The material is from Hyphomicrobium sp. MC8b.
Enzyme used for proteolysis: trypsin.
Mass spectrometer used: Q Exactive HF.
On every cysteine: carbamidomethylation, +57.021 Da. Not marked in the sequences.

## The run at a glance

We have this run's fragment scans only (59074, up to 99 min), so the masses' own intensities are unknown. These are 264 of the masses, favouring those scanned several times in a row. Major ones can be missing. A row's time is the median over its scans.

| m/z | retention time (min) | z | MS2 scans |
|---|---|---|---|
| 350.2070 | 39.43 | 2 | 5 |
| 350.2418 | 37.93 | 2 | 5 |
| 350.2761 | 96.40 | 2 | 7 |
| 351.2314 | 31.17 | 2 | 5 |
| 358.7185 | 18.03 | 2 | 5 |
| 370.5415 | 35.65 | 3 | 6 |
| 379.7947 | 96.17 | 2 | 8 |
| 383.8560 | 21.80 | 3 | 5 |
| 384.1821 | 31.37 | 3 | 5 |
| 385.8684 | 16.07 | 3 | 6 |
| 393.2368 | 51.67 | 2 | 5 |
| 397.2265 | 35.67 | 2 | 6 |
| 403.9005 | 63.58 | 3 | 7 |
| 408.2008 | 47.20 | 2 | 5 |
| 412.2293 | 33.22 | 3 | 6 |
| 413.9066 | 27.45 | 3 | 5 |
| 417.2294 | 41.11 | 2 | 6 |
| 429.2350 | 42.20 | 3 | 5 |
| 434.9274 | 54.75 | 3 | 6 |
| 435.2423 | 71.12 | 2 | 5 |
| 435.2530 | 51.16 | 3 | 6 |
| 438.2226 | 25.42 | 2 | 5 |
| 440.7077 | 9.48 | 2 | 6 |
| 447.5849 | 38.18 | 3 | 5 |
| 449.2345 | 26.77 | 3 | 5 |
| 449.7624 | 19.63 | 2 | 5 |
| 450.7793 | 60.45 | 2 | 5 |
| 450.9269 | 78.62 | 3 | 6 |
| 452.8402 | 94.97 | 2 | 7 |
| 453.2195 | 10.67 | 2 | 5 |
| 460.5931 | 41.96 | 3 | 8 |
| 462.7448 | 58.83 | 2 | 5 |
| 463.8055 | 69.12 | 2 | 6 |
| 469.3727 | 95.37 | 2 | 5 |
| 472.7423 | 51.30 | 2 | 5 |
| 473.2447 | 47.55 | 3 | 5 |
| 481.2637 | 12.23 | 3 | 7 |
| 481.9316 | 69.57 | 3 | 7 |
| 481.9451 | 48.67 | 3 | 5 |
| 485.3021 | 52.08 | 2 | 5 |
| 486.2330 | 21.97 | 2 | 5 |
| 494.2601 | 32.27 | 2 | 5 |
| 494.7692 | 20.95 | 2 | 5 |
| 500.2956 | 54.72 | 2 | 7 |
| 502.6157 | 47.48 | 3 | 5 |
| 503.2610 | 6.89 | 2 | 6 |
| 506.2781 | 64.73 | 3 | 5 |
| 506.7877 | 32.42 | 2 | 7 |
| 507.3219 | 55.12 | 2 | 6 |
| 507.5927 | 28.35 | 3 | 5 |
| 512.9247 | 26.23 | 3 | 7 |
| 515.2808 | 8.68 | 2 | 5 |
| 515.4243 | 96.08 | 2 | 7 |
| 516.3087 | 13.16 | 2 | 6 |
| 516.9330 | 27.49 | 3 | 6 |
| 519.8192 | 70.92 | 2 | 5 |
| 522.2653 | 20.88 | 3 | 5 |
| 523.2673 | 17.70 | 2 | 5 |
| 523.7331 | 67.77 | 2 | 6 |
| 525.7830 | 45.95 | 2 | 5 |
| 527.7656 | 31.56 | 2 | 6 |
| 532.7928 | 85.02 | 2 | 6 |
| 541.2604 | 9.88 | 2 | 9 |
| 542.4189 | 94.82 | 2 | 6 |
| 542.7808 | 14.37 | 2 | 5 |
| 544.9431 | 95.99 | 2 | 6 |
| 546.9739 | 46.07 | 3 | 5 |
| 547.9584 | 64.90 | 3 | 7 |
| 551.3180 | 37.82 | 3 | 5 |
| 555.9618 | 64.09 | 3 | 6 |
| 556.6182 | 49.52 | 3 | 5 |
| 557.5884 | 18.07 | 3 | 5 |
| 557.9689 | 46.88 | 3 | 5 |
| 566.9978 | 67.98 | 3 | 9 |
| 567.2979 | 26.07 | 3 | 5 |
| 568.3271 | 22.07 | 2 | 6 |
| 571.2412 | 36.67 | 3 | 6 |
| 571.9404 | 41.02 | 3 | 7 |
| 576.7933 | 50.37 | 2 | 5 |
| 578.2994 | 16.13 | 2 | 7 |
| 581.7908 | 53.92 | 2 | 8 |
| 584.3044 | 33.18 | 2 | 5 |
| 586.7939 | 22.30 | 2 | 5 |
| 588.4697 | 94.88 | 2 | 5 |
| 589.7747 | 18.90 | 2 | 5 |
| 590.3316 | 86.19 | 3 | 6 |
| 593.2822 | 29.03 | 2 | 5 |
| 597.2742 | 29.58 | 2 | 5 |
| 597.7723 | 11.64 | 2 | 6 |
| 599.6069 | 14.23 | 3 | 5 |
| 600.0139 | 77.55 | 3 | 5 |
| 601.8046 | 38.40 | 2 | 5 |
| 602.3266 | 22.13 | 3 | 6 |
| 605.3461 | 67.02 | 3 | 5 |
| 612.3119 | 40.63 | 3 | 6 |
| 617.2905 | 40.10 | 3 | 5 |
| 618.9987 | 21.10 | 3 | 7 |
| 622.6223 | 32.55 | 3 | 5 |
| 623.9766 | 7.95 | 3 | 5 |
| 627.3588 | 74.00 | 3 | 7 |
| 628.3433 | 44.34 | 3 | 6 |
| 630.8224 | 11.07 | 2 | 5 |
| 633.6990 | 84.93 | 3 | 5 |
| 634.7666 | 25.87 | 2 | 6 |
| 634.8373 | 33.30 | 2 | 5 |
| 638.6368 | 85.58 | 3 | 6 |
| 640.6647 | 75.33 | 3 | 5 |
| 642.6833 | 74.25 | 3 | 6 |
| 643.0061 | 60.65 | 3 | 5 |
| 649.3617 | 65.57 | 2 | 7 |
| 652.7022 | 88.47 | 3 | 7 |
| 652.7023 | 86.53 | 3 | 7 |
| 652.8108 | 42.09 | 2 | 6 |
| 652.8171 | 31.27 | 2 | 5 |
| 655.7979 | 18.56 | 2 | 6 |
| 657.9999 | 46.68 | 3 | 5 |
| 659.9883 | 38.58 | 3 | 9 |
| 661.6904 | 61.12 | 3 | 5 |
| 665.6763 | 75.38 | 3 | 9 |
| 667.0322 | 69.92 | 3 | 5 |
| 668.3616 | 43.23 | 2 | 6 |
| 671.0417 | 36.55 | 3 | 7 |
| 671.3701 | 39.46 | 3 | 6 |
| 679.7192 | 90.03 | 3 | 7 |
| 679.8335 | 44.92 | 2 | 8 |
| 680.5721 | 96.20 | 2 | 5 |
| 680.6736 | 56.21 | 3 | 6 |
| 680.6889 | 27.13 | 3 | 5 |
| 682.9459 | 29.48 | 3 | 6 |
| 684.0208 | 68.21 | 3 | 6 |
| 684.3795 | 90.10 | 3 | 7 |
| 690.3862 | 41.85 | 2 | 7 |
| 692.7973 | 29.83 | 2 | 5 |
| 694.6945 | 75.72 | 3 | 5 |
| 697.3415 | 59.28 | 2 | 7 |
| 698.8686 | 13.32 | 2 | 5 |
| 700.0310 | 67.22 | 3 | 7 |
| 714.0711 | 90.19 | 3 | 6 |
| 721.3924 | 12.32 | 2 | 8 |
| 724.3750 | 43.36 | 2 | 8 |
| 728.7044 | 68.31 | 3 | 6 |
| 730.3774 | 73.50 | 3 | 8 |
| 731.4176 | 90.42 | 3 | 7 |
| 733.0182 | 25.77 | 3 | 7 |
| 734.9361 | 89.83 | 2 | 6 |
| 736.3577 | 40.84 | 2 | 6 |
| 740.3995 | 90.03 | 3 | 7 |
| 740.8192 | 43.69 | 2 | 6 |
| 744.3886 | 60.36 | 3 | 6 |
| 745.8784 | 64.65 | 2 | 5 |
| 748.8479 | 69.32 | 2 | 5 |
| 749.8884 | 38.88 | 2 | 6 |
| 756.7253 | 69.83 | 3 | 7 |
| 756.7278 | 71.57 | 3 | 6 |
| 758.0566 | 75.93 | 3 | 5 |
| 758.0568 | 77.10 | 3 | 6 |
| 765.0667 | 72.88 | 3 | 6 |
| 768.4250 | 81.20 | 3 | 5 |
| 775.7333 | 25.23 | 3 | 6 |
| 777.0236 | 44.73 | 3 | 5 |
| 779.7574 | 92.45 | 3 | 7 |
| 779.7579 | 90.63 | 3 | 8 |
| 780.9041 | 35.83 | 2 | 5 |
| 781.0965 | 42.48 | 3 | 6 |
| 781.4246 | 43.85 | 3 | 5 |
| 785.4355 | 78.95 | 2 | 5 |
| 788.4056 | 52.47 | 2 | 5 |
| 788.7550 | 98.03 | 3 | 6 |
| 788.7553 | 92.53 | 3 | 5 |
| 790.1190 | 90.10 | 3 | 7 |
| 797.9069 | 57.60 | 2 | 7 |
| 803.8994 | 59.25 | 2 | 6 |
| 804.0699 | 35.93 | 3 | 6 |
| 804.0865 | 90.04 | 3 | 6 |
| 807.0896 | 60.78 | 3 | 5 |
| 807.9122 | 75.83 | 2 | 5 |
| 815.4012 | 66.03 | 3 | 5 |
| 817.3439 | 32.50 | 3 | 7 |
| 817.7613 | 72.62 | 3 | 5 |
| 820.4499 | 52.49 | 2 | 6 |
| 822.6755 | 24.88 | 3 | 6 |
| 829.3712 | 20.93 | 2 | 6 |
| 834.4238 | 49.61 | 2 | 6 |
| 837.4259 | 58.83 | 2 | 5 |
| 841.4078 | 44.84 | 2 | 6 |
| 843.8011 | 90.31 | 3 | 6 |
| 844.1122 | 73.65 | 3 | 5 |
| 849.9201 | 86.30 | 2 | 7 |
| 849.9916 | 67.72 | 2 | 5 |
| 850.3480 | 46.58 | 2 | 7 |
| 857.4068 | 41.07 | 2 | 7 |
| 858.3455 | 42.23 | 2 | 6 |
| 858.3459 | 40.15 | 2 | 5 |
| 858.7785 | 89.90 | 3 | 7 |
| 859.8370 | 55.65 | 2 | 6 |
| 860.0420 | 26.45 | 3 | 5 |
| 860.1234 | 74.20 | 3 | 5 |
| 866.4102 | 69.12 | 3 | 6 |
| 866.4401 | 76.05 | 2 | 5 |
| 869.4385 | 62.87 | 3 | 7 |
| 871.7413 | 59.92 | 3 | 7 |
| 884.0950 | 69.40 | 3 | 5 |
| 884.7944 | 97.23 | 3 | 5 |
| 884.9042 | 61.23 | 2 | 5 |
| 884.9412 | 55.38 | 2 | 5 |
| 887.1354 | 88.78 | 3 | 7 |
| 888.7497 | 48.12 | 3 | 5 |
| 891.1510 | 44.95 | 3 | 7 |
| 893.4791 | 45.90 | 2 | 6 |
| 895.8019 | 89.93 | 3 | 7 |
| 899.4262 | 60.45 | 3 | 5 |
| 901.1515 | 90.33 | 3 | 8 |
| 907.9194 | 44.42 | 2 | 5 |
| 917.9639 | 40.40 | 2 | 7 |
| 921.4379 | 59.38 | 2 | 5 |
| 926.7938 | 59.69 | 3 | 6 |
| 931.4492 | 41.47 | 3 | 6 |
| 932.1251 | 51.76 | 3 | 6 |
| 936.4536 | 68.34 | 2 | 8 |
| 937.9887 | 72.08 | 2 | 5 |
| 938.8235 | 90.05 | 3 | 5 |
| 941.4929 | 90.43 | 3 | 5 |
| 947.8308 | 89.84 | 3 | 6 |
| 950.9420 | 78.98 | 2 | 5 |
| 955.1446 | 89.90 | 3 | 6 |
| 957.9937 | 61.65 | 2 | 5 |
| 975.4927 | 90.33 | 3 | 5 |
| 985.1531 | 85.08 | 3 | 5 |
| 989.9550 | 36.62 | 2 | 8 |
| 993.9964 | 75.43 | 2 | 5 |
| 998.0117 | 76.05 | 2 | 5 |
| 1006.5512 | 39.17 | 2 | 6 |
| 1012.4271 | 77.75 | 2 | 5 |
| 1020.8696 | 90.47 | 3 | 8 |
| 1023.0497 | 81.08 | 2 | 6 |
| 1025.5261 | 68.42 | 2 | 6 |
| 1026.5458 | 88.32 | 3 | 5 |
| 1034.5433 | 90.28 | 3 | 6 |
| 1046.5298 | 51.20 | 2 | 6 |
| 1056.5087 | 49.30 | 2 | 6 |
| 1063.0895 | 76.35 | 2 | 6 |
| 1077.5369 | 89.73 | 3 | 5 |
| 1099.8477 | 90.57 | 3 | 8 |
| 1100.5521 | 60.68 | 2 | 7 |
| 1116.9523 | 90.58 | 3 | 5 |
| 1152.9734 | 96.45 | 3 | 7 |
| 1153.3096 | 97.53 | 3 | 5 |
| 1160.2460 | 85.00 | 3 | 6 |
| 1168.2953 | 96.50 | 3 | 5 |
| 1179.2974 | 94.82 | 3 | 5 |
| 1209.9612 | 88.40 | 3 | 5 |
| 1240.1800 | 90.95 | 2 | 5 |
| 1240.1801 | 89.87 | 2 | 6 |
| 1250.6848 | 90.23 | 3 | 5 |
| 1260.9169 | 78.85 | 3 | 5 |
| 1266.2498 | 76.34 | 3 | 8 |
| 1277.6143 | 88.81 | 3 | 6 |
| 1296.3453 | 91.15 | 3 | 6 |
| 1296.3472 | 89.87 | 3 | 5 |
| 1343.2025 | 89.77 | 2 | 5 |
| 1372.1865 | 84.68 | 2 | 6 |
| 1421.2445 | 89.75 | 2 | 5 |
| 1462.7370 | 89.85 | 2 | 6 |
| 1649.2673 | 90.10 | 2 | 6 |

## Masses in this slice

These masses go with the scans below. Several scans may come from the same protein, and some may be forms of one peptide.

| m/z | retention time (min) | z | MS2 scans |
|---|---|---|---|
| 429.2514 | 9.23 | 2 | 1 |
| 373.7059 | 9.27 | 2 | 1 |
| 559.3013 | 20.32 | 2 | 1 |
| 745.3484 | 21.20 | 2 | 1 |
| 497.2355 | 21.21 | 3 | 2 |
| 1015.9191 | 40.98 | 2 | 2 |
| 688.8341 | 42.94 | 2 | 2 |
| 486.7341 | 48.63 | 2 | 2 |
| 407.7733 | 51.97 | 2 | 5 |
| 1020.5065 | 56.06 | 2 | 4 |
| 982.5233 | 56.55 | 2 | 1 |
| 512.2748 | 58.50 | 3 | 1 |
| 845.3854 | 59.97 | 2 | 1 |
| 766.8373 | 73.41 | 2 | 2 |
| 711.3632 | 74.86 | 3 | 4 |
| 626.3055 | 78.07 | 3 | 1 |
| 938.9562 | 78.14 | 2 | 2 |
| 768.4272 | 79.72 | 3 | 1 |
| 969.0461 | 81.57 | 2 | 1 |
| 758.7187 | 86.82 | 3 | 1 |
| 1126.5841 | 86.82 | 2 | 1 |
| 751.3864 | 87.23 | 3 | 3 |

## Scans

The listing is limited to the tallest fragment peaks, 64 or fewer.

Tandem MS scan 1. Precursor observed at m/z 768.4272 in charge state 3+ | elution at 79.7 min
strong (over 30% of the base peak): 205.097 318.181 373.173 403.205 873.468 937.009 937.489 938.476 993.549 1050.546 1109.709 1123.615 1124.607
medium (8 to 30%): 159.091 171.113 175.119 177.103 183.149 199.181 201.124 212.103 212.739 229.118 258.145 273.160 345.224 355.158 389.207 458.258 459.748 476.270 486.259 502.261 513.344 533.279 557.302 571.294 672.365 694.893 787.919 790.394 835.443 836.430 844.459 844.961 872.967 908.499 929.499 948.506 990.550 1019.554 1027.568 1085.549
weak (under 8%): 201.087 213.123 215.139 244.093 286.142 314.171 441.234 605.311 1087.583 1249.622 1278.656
Match: GFILGGAIADRLECGFIPIRK
Confidence: 0.99
From: Adenine phosphoribosyltransferase (apt, A0A1I7MYN5, Hyphomicrobium facile)
Fragment annotation: 937.009 [y17++], 1123.615 [y20++], 993.549 [y18++], 318.181 [b3], 205.097 [b2], 177.103 [a2], 694.893 [y11++], 908.499 [y16++], 844.961 [y14++ isotope], 787.919 [y13++], 844.459 [y14++], 990.550 [y8], 513.344 [y4]
Probable co-eluting peptide: SGIDILFANESEIK, charge 2, m/z 768.40; its peaks: 258.145 [b3], 373.173 [b4], 476.270 [y4], 605.311 [y5], 790.394 [y7], 1050.546 [y9], 1278.656 [y11]

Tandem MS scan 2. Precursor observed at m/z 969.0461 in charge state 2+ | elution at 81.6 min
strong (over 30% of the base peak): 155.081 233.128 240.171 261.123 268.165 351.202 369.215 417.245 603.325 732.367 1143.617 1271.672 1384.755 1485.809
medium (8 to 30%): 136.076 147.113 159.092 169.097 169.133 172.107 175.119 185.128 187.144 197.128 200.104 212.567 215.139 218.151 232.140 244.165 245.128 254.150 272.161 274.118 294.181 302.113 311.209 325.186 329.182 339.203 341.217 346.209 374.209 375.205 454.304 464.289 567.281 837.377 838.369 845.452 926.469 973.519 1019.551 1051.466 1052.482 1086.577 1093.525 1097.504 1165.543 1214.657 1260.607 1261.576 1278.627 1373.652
Match: unassigned

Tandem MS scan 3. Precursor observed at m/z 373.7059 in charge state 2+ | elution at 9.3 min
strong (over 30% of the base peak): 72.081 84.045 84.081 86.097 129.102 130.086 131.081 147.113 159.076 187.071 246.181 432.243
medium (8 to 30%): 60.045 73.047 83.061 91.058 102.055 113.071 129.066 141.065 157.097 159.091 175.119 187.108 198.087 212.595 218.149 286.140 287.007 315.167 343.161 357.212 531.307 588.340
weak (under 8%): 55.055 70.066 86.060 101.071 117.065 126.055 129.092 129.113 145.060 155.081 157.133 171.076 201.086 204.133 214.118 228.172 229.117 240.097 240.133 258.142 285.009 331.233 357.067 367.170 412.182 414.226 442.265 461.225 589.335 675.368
Match: ASGVGEVK
Confidence: 0.95
From: 3-hydroxyacyl-[acyl-carrier-protein] dehydratase FabA (HYPDE_41628, N0BAG7, Hyphomicrobium denitrificans)
Fragment annotation: 129.102 [y1-H2O], 72.081 [V immonium], 147.113 [y1], 84.081 [K-NH3 immonium], 131.081 [a2], 246.181 [y2], 84.045 [E-H2O immonium], 130.086 [y1-NH3], 432.243 [y4], 159.076 [b2], 60.045 [S immonium], 102.055 [E immonium], 198.087 [b3-H2O], 286.140 [VGE internal], 588.340 [y6], 141.065 [b2-H2O], 343.161 [GVGE internal], 531.307 [y5], 357.212 [y3-H2O], 315.167 [b4], 675.368 [y7], 214.118 [GVG internal], 228.172 [y2-H2O]

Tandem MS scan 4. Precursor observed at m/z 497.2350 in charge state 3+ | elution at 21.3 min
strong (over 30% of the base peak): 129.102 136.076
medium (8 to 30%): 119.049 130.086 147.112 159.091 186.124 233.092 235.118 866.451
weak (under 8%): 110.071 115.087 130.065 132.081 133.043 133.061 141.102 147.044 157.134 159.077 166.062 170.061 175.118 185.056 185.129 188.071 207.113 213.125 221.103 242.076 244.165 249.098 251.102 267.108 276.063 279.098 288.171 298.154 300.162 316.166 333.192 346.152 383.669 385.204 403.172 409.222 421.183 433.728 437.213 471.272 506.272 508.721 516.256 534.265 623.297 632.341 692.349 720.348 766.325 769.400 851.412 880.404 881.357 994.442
Match: YDCGKPHGEIWK
Confidence: 0.99
From: Glycine betaine/proline transport system substrate-binding protein (SAMN04488557_3011, A0A1I7NR41, Hyphomicrobium facile)
Fragment annotation: 136.076 [Y immonium], 129.102 [y1-H2O], 159.091 [W immonium], 130.086 [y1-NH3], 866.451 [y7], 147.112 [y1], 235.118 [PH internal], 186.124 [GK internal], 333.192 [y2], 421.183 [PHGE internal], 534.265 [PHGEI internal], 110.071 [H immonium], 133.043 [C(cam) immonium], 251.102 [a2], 632.341 [y5], 769.400 [y6], 279.098 [b2], 276.063 [DC internal], 720.348 [PHGEIW internal], 437.213 [HGEI internal], 316.166 [y2-NH3], 433.728 [y7++], 385.204 [y6++], 346.152 [CGK internal]

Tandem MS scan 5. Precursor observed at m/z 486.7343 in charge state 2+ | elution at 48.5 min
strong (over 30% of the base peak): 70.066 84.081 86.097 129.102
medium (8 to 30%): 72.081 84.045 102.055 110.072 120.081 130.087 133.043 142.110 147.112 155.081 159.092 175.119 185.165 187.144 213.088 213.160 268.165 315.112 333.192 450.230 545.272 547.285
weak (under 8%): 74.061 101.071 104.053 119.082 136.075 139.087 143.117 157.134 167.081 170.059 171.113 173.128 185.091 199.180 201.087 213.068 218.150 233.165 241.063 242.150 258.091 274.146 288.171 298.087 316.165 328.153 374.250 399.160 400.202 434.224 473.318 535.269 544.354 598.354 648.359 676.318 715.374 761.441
Match: CPGLPDWK
Confidence: 0.99
From: Glycine betaine/proline transport system substrate-binding protein (SAMN04488557_3011, A0A1I7NR41, Hyphomicrobium facile)
Fragment annotation: 86.097 [L/I immonium], 70.066 [P immonium], 129.102 [y1-H2O], 84.081 [K-NH3 immonium], 333.192 [y2], 545.272 [y4], 315.112 [b3], 133.043 [a1], 147.112 [y1], 159.092 [W immonium], 130.087 [y1-NH3], 268.165 [PGL internal], 316.165 [y2-NH3], 715.374 [y6], 258.091 [b2]

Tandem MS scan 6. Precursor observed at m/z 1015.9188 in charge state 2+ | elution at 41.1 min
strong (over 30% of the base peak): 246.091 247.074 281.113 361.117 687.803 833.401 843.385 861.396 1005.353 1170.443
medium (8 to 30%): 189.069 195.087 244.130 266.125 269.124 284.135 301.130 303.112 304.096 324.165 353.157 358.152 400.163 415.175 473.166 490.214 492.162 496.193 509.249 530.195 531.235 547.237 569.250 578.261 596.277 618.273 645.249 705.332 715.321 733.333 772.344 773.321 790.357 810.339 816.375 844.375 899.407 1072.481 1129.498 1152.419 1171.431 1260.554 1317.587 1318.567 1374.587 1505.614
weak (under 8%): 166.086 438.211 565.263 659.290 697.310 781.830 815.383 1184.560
Match: KDAGHSHGAPGGGMGGMGGMDF
Confidence: 0.99
Fragment annotation: 861.396 [b9], 1170.443 [y13], 833.401 [a9], 361.117 [GGMD internal], 281.113 [y2], 843.385 [b9-H2O], 687.803 [b16++], 247.074 [MD internal], 246.091 [GGM internal], 733.333 [b7], 509.249 [b5], 790.357 [b8], 715.321 [b7-H2O], 1374.587 [b16], 596.277 [b6], 773.321 [b8-NH3], 353.157 [AGHS internal], 772.344 [b8-H2O], 1260.554 [b14], 578.261 [b6-H2O], 1129.498 [b13], 189.069 [GM internal], 400.163 [PGGGM internal], 195.087 [GH internal], 304.096 [GMD internal], 810.339 [b19++], 844.375 [b9-NH3], 244.130 [b2], 1505.614 [b17], 269.124 [PGGG internal], 266.125 [AGH internal], 303.112 [GGGM internal], 1317.587 [b15], 1152.419 [y13-H2O], 1072.481 [b12], 565.263 [b13++], 166.086 [y1], 659.290 [b15++], 781.830 [b18++]

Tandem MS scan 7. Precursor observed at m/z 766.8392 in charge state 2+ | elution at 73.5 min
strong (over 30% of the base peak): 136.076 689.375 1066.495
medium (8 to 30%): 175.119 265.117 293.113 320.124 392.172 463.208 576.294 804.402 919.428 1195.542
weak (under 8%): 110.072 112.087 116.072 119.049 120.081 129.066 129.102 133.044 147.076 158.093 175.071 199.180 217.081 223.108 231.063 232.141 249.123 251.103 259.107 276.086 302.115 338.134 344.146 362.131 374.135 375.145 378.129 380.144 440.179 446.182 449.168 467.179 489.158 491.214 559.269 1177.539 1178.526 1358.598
Match: SSYEFDDLLACGR
Confidence: 0.99
From: 3-hydroxyacyl-[acyl-carrier-protein] dehydratase FabA (HYPDE_41628, N0BAG7, Hyphomicrobium denitrificans)
Fragment annotation: 136.076 [Y immonium], 1066.495 [y9], 689.375 [y6], 919.428 [y8], 463.208 [y4], 804.402 [y7], 576.294 [y5], 320.124 [b3-H2O], 1195.542 [y10], 293.113 [YE internal], 265.117 [YE-CO internal], 392.172 [y3], 175.119 [y1], 375.145 [y3-NH3], 1177.539 [y10-H2O], 223.108 [SY-CO internal], 232.141 [y2], 120.081 [F immonium], 378.129 [FDD internal], 175.071 [b2], 251.103 [SY internal], 338.134 [b3], 446.182 [y4-NH3], 147.076 [a2], 449.168 [b4-H2O], 1358.598 [y11], 344.146 [DDL internal], 467.179 [b4], 158.093 [y1-NH3], 1178.526 [y10-NH3], 133.044 [C(cam) immonium], 440.179 [YEF internal], 491.214 [FDDL internal], 231.063 [DD internal], 112.087 [R-NH3 immonium], 559.269 [y5-NH3], 380.144 [SYE internal]

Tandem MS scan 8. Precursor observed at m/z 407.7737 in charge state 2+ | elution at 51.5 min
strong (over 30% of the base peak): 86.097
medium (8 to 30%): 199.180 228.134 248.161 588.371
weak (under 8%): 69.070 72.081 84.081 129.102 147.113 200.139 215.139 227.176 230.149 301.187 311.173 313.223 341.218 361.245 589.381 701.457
Match: ILGGILTK
Confidence: 0.99
From: Glycine betaine/proline transport system substrate-binding protein (SAMN04488557_3011, A0A1I7NR41, Hyphomicrobium facile)
Fragment annotation: 86.097 [L/I immonium], 199.180 [a2], 228.134 [LGG internal], 588.371 [y6], 248.161 [y2], 361.245 [y3], 313.223 [a4], 147.113 [y1], 341.218 [b4], 129.102 [y1-H2O], 230.149 [y2-H2O], 701.457 [y7], 227.176 [b2], 215.139 [LT internal], 84.081 [K-NH3 immonium]

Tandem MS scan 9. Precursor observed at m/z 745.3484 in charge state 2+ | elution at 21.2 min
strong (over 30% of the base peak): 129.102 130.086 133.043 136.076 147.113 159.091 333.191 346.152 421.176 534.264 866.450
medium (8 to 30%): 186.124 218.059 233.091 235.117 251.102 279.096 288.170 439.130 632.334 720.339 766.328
Same neutral mass as scan 4, in a different charge state and at about the same time. Recurring here: scan 4's b2, y1, y2, y5 and y7.
Match: YDCGKPHGEIWK
Confidence: 0.99
From: Glycine betaine/proline transport system substrate-binding protein (SAMN04488557_3011, A0A1I7NR41, Hyphomicrobium facile)
Fragment annotation: 129.102 [y1-H2O], 866.450 [y7], 136.076 [Y immonium], 333.191 [y2], 133.043 [C(cam) immonium], 159.091 [W immonium], 147.113 [y1], 130.086 [y1-NH3], 346.152 [CGK internal], 534.264 [PHGEI internal], 720.339 [PHGEIW internal], 251.102 [a2], 279.096 [b2], 439.130 [b3], 632.334 [y5], 218.059 [CG internal], 186.124 [GK internal], 235.117 [PH internal]

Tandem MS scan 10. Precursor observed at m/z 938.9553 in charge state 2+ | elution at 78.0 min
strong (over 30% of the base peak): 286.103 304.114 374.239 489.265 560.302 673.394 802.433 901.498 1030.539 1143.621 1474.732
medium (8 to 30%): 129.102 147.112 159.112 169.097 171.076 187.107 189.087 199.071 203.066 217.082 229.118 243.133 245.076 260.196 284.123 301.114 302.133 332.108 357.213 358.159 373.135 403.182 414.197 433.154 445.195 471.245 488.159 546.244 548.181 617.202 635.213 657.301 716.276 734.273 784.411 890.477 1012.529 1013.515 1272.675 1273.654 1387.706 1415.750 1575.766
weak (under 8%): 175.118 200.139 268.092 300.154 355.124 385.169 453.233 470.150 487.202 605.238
Match: unknown

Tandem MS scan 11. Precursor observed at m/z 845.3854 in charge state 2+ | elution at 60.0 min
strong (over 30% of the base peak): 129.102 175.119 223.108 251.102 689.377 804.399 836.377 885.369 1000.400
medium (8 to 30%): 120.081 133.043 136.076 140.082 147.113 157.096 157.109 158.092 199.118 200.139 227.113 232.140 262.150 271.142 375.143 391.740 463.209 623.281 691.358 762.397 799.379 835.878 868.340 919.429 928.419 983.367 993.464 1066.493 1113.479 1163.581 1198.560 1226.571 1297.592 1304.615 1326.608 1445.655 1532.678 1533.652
Match: RSSYEFDDLLACGR with an M+1 precursor
Confidence: 0.90
From: 3-hydroxyacyl-[acyl-carrier-protein] dehydratase FabA (HYPDE_41628, N0BAG7, Hyphomicrobium denitrificans)
Fragment annotation: 1000.400 [b8], 689.377 [y6], 836.377 [p-NH3++], 885.369 [b7], 251.102 [SY internal], 175.119 [y1], 804.399 [y7], 223.108 [SY-CO internal], 1532.678 [y13], 1113.479 [b9], 158.092 [y1-NH3], 1066.493 [y9], 1445.655 [y12], 1297.592 [b11], 136.076 [Y immonium], 232.140 [y2], 375.143 [y3-NH3], 463.209 [y4], 983.367 [b8-NH3], 120.081 [F immonium], 868.340 [b7-NH3], 157.109 [y1-H2O], 623.281 [b5], 835.878 [p-H2O++], 133.043 [C(cam) immonium], 919.429 [y8], 1226.571 [b10], 227.113 [b2-NH3]

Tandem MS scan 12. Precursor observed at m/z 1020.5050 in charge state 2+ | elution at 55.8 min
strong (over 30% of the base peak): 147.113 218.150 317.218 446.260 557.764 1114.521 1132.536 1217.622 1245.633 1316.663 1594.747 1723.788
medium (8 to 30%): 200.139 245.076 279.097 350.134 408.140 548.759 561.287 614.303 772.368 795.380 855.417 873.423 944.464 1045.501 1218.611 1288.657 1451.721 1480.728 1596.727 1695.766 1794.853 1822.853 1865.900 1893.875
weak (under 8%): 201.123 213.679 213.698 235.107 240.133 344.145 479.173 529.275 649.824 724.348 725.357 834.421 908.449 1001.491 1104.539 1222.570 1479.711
Match: unidentified

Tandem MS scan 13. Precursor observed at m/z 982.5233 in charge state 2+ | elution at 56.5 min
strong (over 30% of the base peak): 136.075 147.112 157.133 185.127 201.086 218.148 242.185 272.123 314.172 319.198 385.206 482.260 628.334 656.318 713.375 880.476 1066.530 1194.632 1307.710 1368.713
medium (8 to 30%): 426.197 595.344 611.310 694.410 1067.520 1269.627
Match: LAEADGVLKADGEVIYTAK with an M+1 precursor
Confidence: 0.99
From: a variant or close relative of 3-hydroxyacyl-[acyl-carrier-protein] dehydratase FabA (HYPDE_41628, N0BAG7, Hyphomicrobium denitrificans)
Fragment annotation: 1066.530 [y10], 482.260 [y4], 185.127 [b2], 319.198 [y3], 1307.710 [y12], 218.148 [y2], 1194.632 [y11], 136.075 [Y immonium], 147.112 [y1], 157.133 [a2], 201.086 [AE internal], 385.206 [b4], 272.123 [AEA internal], 314.172 [b3], 656.318 [b7], 880.476 [y8], 1368.713 [b14], 242.185 [LK internal], 595.344 [y5], 1269.627 [b13], 694.410 [y6]

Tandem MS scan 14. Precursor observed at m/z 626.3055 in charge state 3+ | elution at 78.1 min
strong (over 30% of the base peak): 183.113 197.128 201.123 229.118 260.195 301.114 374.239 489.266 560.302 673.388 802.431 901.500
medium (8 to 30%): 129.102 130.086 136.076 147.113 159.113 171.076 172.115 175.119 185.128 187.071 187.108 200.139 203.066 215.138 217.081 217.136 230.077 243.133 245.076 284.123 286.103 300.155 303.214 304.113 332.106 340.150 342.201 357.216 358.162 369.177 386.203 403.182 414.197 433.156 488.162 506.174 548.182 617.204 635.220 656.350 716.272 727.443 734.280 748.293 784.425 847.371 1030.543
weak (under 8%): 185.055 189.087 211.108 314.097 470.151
Match: unknown

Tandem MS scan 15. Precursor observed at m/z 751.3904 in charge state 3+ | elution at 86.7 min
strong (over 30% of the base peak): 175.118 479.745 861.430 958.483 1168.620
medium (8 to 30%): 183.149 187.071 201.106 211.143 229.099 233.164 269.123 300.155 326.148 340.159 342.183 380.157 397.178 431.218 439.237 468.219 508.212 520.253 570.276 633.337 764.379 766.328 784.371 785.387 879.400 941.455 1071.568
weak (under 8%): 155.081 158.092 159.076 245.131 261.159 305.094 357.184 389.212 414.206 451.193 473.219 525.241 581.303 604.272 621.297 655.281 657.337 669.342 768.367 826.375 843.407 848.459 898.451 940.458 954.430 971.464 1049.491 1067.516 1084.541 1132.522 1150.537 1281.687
Match: GELFGPGNAQLPLPPMLMVDR
Confidence: 0.99
From: 3-hydroxyacyl-[acyl-carrier-protein] dehydratase FabA (HYPDE_41628, N0BAG7, Hyphomicrobium denitrificans)
Fragment annotation: 958.483 [y8], 861.430 [y7], 1168.620 [y10], 479.745 [y8++], 175.118 [y1], 764.379 [y6], 633.337 [y5], 431.218 [y7++], 300.155 [b3], 183.149 [LP-CO internal], 187.071 [b2], 520.253 [y4], 229.099 [PM internal], 269.123 [PGN internal], 211.143 [LP internal], 468.219 [PGNAQ internal], 941.455 [y8-NH3], 201.106 [PM-CO internal], 340.159 [PGNA internal], 233.164 [LF-CO internal], 1071.568 [y9], 342.183 [PML internal], 570.276 [PPMLM internal], 439.237 [LPPM internal], 159.076 [a2], 826.375 [b9-NH3], 954.430 [b10-NH3], 1067.516 [b11-NH3], 389.212 [y3], 669.342 [PPMLMV internal], 158.092 [y1-NH3], 1084.541 [b11], 581.303 [PGNAQL internal], 971.464 [b10], 245.131 [ML internal], 261.159 [LF internal], 155.081 [GP internal]

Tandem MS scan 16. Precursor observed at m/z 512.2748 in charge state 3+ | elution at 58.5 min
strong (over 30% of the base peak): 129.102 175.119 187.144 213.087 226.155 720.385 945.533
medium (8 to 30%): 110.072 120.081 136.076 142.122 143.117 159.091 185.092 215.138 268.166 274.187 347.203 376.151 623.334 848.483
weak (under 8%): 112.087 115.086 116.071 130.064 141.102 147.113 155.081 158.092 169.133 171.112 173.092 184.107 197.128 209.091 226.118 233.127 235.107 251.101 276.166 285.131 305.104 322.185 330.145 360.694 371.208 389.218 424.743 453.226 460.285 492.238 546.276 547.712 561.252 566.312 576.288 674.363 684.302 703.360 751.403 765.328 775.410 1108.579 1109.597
Match: TIPDYPKPGIMFR
Confidence: 0.99
From: Adenine phosphoribosyltransferase (apt, A0A1I7MYN5, Hyphomicrobium facile)
Fragment annotation: 187.144 [a2], 720.385 [y6], 213.087 [PD internal], 226.155 [PK internal], 945.533 [y8], 175.119 [y1], 143.117 [GI-CO internal], 136.076 [Y immonium], 120.081 [F immonium], 185.092 [PD-CO internal], 623.334 [y5], 848.483 [y7], 215.138 [b2], 268.166 [PGI internal], 376.151 [PDY internal], 155.081 [PG internal], 158.092 [y1-NH3], 703.360 [y6-NH3], 453.226 [y3], 360.694 [y6++], 566.312 [y4], 322.185 [y2], 424.743 [y7++], 389.218 [YPK internal], 112.087 [R-NH3 immonium], 171.112 [GI internal], 546.276 [PGIMF internal], 197.128 [b2-H2O]

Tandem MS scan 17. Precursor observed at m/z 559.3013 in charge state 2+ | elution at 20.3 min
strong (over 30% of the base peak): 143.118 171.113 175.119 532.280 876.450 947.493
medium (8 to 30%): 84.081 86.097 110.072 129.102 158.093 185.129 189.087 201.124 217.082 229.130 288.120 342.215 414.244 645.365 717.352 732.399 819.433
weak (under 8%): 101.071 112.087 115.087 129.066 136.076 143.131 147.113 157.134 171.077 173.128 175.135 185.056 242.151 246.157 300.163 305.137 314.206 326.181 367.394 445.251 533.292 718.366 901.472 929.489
Match: AVAGSSLSQAAR
Confidence: 0.99
From: Lipid A ABC exporter family, fused ATPase and inner membrane subunits (HYPDE_35863, N0B5L6, Hyphomicrobium denitrificans)
Fragment annotation: 143.118 [a2], 171.113 [b2], 175.119 [y1], 947.493 [y10], 532.280 [y5], 876.450 [y9], 86.097 [L/I immonium], 645.365 [y6], 732.399 [y7], 201.124 [SL internal], 229.130 [y2-NH3], 158.093 [y1-NH3], 819.433 [y8], 173.128 [SL-CO internal], 445.251 [y4], 929.489 [y10-H2O], 129.066 [AG internal], 112.087 [R-NH3 immonium], 246.157 [y2], 300.163 [y3-NH3], 101.071 [Q immonium], 242.151 [b3]

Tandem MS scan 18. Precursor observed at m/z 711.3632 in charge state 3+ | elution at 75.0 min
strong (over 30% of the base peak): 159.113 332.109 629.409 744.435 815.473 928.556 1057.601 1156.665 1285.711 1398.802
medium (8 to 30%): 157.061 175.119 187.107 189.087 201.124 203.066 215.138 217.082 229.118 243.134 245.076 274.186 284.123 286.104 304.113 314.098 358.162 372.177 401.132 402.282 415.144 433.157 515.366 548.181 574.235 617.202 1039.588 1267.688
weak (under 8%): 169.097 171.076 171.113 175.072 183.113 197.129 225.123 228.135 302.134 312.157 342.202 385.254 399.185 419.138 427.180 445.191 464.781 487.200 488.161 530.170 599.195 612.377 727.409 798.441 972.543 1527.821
Match: unidentified

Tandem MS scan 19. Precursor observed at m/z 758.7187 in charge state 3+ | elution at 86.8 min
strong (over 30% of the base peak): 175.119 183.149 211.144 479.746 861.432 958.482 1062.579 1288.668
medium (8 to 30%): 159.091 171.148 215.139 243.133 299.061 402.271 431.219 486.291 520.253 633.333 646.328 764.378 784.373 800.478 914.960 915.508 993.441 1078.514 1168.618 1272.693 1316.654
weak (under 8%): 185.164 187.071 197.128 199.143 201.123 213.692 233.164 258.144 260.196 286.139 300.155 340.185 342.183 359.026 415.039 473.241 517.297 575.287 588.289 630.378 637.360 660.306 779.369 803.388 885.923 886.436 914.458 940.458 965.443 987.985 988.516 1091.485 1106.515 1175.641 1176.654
Match: unidentified

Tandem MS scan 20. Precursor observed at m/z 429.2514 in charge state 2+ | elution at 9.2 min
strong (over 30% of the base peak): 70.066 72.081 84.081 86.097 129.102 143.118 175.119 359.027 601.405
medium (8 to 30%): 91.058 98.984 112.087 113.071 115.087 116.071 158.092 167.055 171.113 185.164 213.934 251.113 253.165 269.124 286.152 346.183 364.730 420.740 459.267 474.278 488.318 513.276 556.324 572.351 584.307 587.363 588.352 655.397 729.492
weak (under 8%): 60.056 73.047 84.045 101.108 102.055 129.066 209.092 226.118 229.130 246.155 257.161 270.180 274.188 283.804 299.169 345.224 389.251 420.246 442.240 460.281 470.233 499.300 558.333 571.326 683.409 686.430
Match: ERLNAVR
Confidence: 0.99
From: Sec translocon accessory complex subunit YajC (SAMN04488557_1812, A0A1I7NEE4, Hyphomicrobium facile)
Fragment annotation: 175.119 [y1], 72.081 [V immonium], 86.097 [L/I immonium], 572.351 [y5], 459.267 [y4], 158.092 [y1-NH3], 364.730 [y6++], 112.087 [R-NH3 immonium], 269.124 [b2-NH3], 513.276 [b4], 420.740 [p-NH3++], 286.152 [b2], 442.240 [y4-NH3], 102.055 [a1], 420.246 [p-H2O++], 274.188 [y2], 345.224 [y3], 257.161 [y2-NH3], 299.169 [LNA internal], 84.045 [E-H2O immonium]

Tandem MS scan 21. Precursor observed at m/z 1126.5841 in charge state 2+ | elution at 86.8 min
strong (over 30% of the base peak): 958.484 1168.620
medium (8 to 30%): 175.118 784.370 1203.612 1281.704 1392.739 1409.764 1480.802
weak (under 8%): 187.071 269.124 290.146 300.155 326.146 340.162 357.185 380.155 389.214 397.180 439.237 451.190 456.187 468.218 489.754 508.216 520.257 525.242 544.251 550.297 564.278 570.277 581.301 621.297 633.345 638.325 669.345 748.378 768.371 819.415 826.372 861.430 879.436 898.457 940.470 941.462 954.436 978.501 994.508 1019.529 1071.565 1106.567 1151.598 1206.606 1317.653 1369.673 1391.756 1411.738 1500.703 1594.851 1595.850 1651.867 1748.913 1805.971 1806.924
The same neutral mass as scan 15, in a different charge state and at about the same time. Shared peaks include that scan's y1, y3, y4, y5, y7, y8, y9 and y10.
Match: GELFGPGNAQLPLPPMLMVDR
Confidence: 0.99
From: 3-hydroxyacyl-[acyl-carrier-protein] dehydratase FabA (HYPDE_41628, N0BAG7, Hyphomicrobium denitrificans)
Fragment annotation: 1168.620 [y10], 958.484 [y8], 1281.704 [y11], 175.118 [y1], 1480.802 [y13], 1409.764 [y12], 1392.739 [y12-NH3], 269.124 [PGN internal], 941.462 [y8-NH3], 861.430 [y7], 1748.913 [y16], 300.155 [b3], 187.071 [b2], 340.162 [PGNA internal], 468.218 [PGNAQ internal], 326.146 [GPGN internal], 520.257 [y4], 826.372 [b9-NH3], 1595.850 [y14 isotope], 581.301 [PGNAQL internal], 389.214 [y3], 1594.851 [y14], 1071.565 [y9], 633.345 [y5], 1651.867 [y15], 940.470 [y8-H2O], 669.345 [PPMLMV internal], 954.436 [b10-NH3], 439.237 [LPPM internal], 290.146 [y2], 1151.598 [y10-NH3], 570.277 [PPMLM internal]

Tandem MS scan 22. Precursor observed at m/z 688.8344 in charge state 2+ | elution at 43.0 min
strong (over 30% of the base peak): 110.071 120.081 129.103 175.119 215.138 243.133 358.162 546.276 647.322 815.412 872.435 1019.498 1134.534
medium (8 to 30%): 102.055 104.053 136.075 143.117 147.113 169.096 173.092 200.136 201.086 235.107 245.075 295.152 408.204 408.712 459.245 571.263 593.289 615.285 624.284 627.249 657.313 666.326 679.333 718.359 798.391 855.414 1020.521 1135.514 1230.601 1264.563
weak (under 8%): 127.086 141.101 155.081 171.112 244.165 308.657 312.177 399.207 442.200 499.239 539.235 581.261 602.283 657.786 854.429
Match: IEEFGPGTSFHR
Confidence: 0.80
Fragment annotation: 175.119 [y1], 215.138 [a2], 1134.534 [y10], 120.081 [F immonium], 243.133 [b2], 110.071 [H immonium], 647.322 [y5], 546.276 [y4], 102.055 [E immonium], 295.152 [y2-NH3], 459.245 [y3], 312.177 [y2]

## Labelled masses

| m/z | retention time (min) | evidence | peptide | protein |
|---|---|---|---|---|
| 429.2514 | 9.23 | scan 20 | ERLNAVR | Sec translocon accessory complex subunit YajC (A0A1I7NEE4) |
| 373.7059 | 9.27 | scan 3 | ASGVGEVK | 3-hydroxyacyl-[acyl-carrier-protein] dehydratase FabA (N0BAG7) |
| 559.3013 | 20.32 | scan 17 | AVAGSSLSQAAR | Lipid A ABC exporter family, fused ATPase and inner membrane subunits (N0B5L6) |
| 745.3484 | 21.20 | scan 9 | YDCGKPHGEIWK | Glycine betaine/proline transport system substrate-binding protein (A0A1I7NR41) |
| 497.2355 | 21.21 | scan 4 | YDCGKPHGEIWK | Glycine betaine/proline transport system substrate-binding protein (A0A1I7NR41) |
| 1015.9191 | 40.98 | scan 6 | KDAGHSHGAPGGGMGGMGGMDF | - |
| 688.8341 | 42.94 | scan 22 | IEEFGPGTSFHR (uncertain) | - |
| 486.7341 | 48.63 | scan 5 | CPGLPDWK | Glycine betaine/proline transport system substrate-binding protein (A0A1I7NR41) |
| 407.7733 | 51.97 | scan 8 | ILGGILTK | Glycine betaine/proline transport system substrate-binding protein (A0A1I7NR41) |
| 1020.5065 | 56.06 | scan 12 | not assigned | - |
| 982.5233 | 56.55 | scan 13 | LAEADGVLKADGEVIYTAK with an M+1 precursor | a variant or close relative of 3-hydroxyacyl-[acyl-carrier-protein] dehydratase FabA (N0BAG7) |
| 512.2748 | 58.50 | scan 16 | TIPDYPKPGIMFR | apt |
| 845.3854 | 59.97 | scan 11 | RSSYEFDDLLACGR with an M+1 precursor | 3-hydroxyacyl-[acyl-carrier-protein] dehydratase FabA (N0BAG7) |
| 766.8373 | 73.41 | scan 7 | SSYEFDDLLACGR | 3-hydroxyacyl-[acyl-carrier-protein] dehydratase FabA (N0BAG7) |
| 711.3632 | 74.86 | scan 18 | not assigned | - |
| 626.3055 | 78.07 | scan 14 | not assigned | - |
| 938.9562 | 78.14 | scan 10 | not assigned | - |
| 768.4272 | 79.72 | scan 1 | GFILGGAIADRLECGFIPIRK | apt |
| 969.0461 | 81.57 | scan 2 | not assigned | - |
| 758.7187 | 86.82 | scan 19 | not assigned | - |
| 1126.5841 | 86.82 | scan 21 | GELFGPGNAQLPLPPMLMVDR | 3-hydroxyacyl-[acyl-carrier-protein] dehydratase FabA (N0BAG7) |
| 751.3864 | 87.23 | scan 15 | GELFGPGNAQLPLPPMLMVDR | 3-hydroxyacyl-[acyl-carrier-protein] dehydratase FabA (N0BAG7) |

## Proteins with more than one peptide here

- Scans 1 and 16: 2 peptides of Adenine phosphoribosyltransferase (apt, A0A1I7MYN5, Hyphomicrobium facile). These scans cover residues 13-25 and 63-83 of its 179 residues.
- Scans 3, 7, 11, 13, 15 and 21: 5 peptides of 3-hydroxyacyl-[acyl-carrier-protein] dehydratase FabA (HYPDE_41628, N0BAG7, Hyphomicrobium denitrificans) or of its close relatives.
- Scans 4, 5, 8 and 9: 3 peptides of Glycine betaine/proline transport system substrate-binding protein (SAMN04488557_3011, A0A1I7NR41, Hyphomicrobium facile). These scans cover residues 52-59, 132-139 and 250-261 of its 322 residues.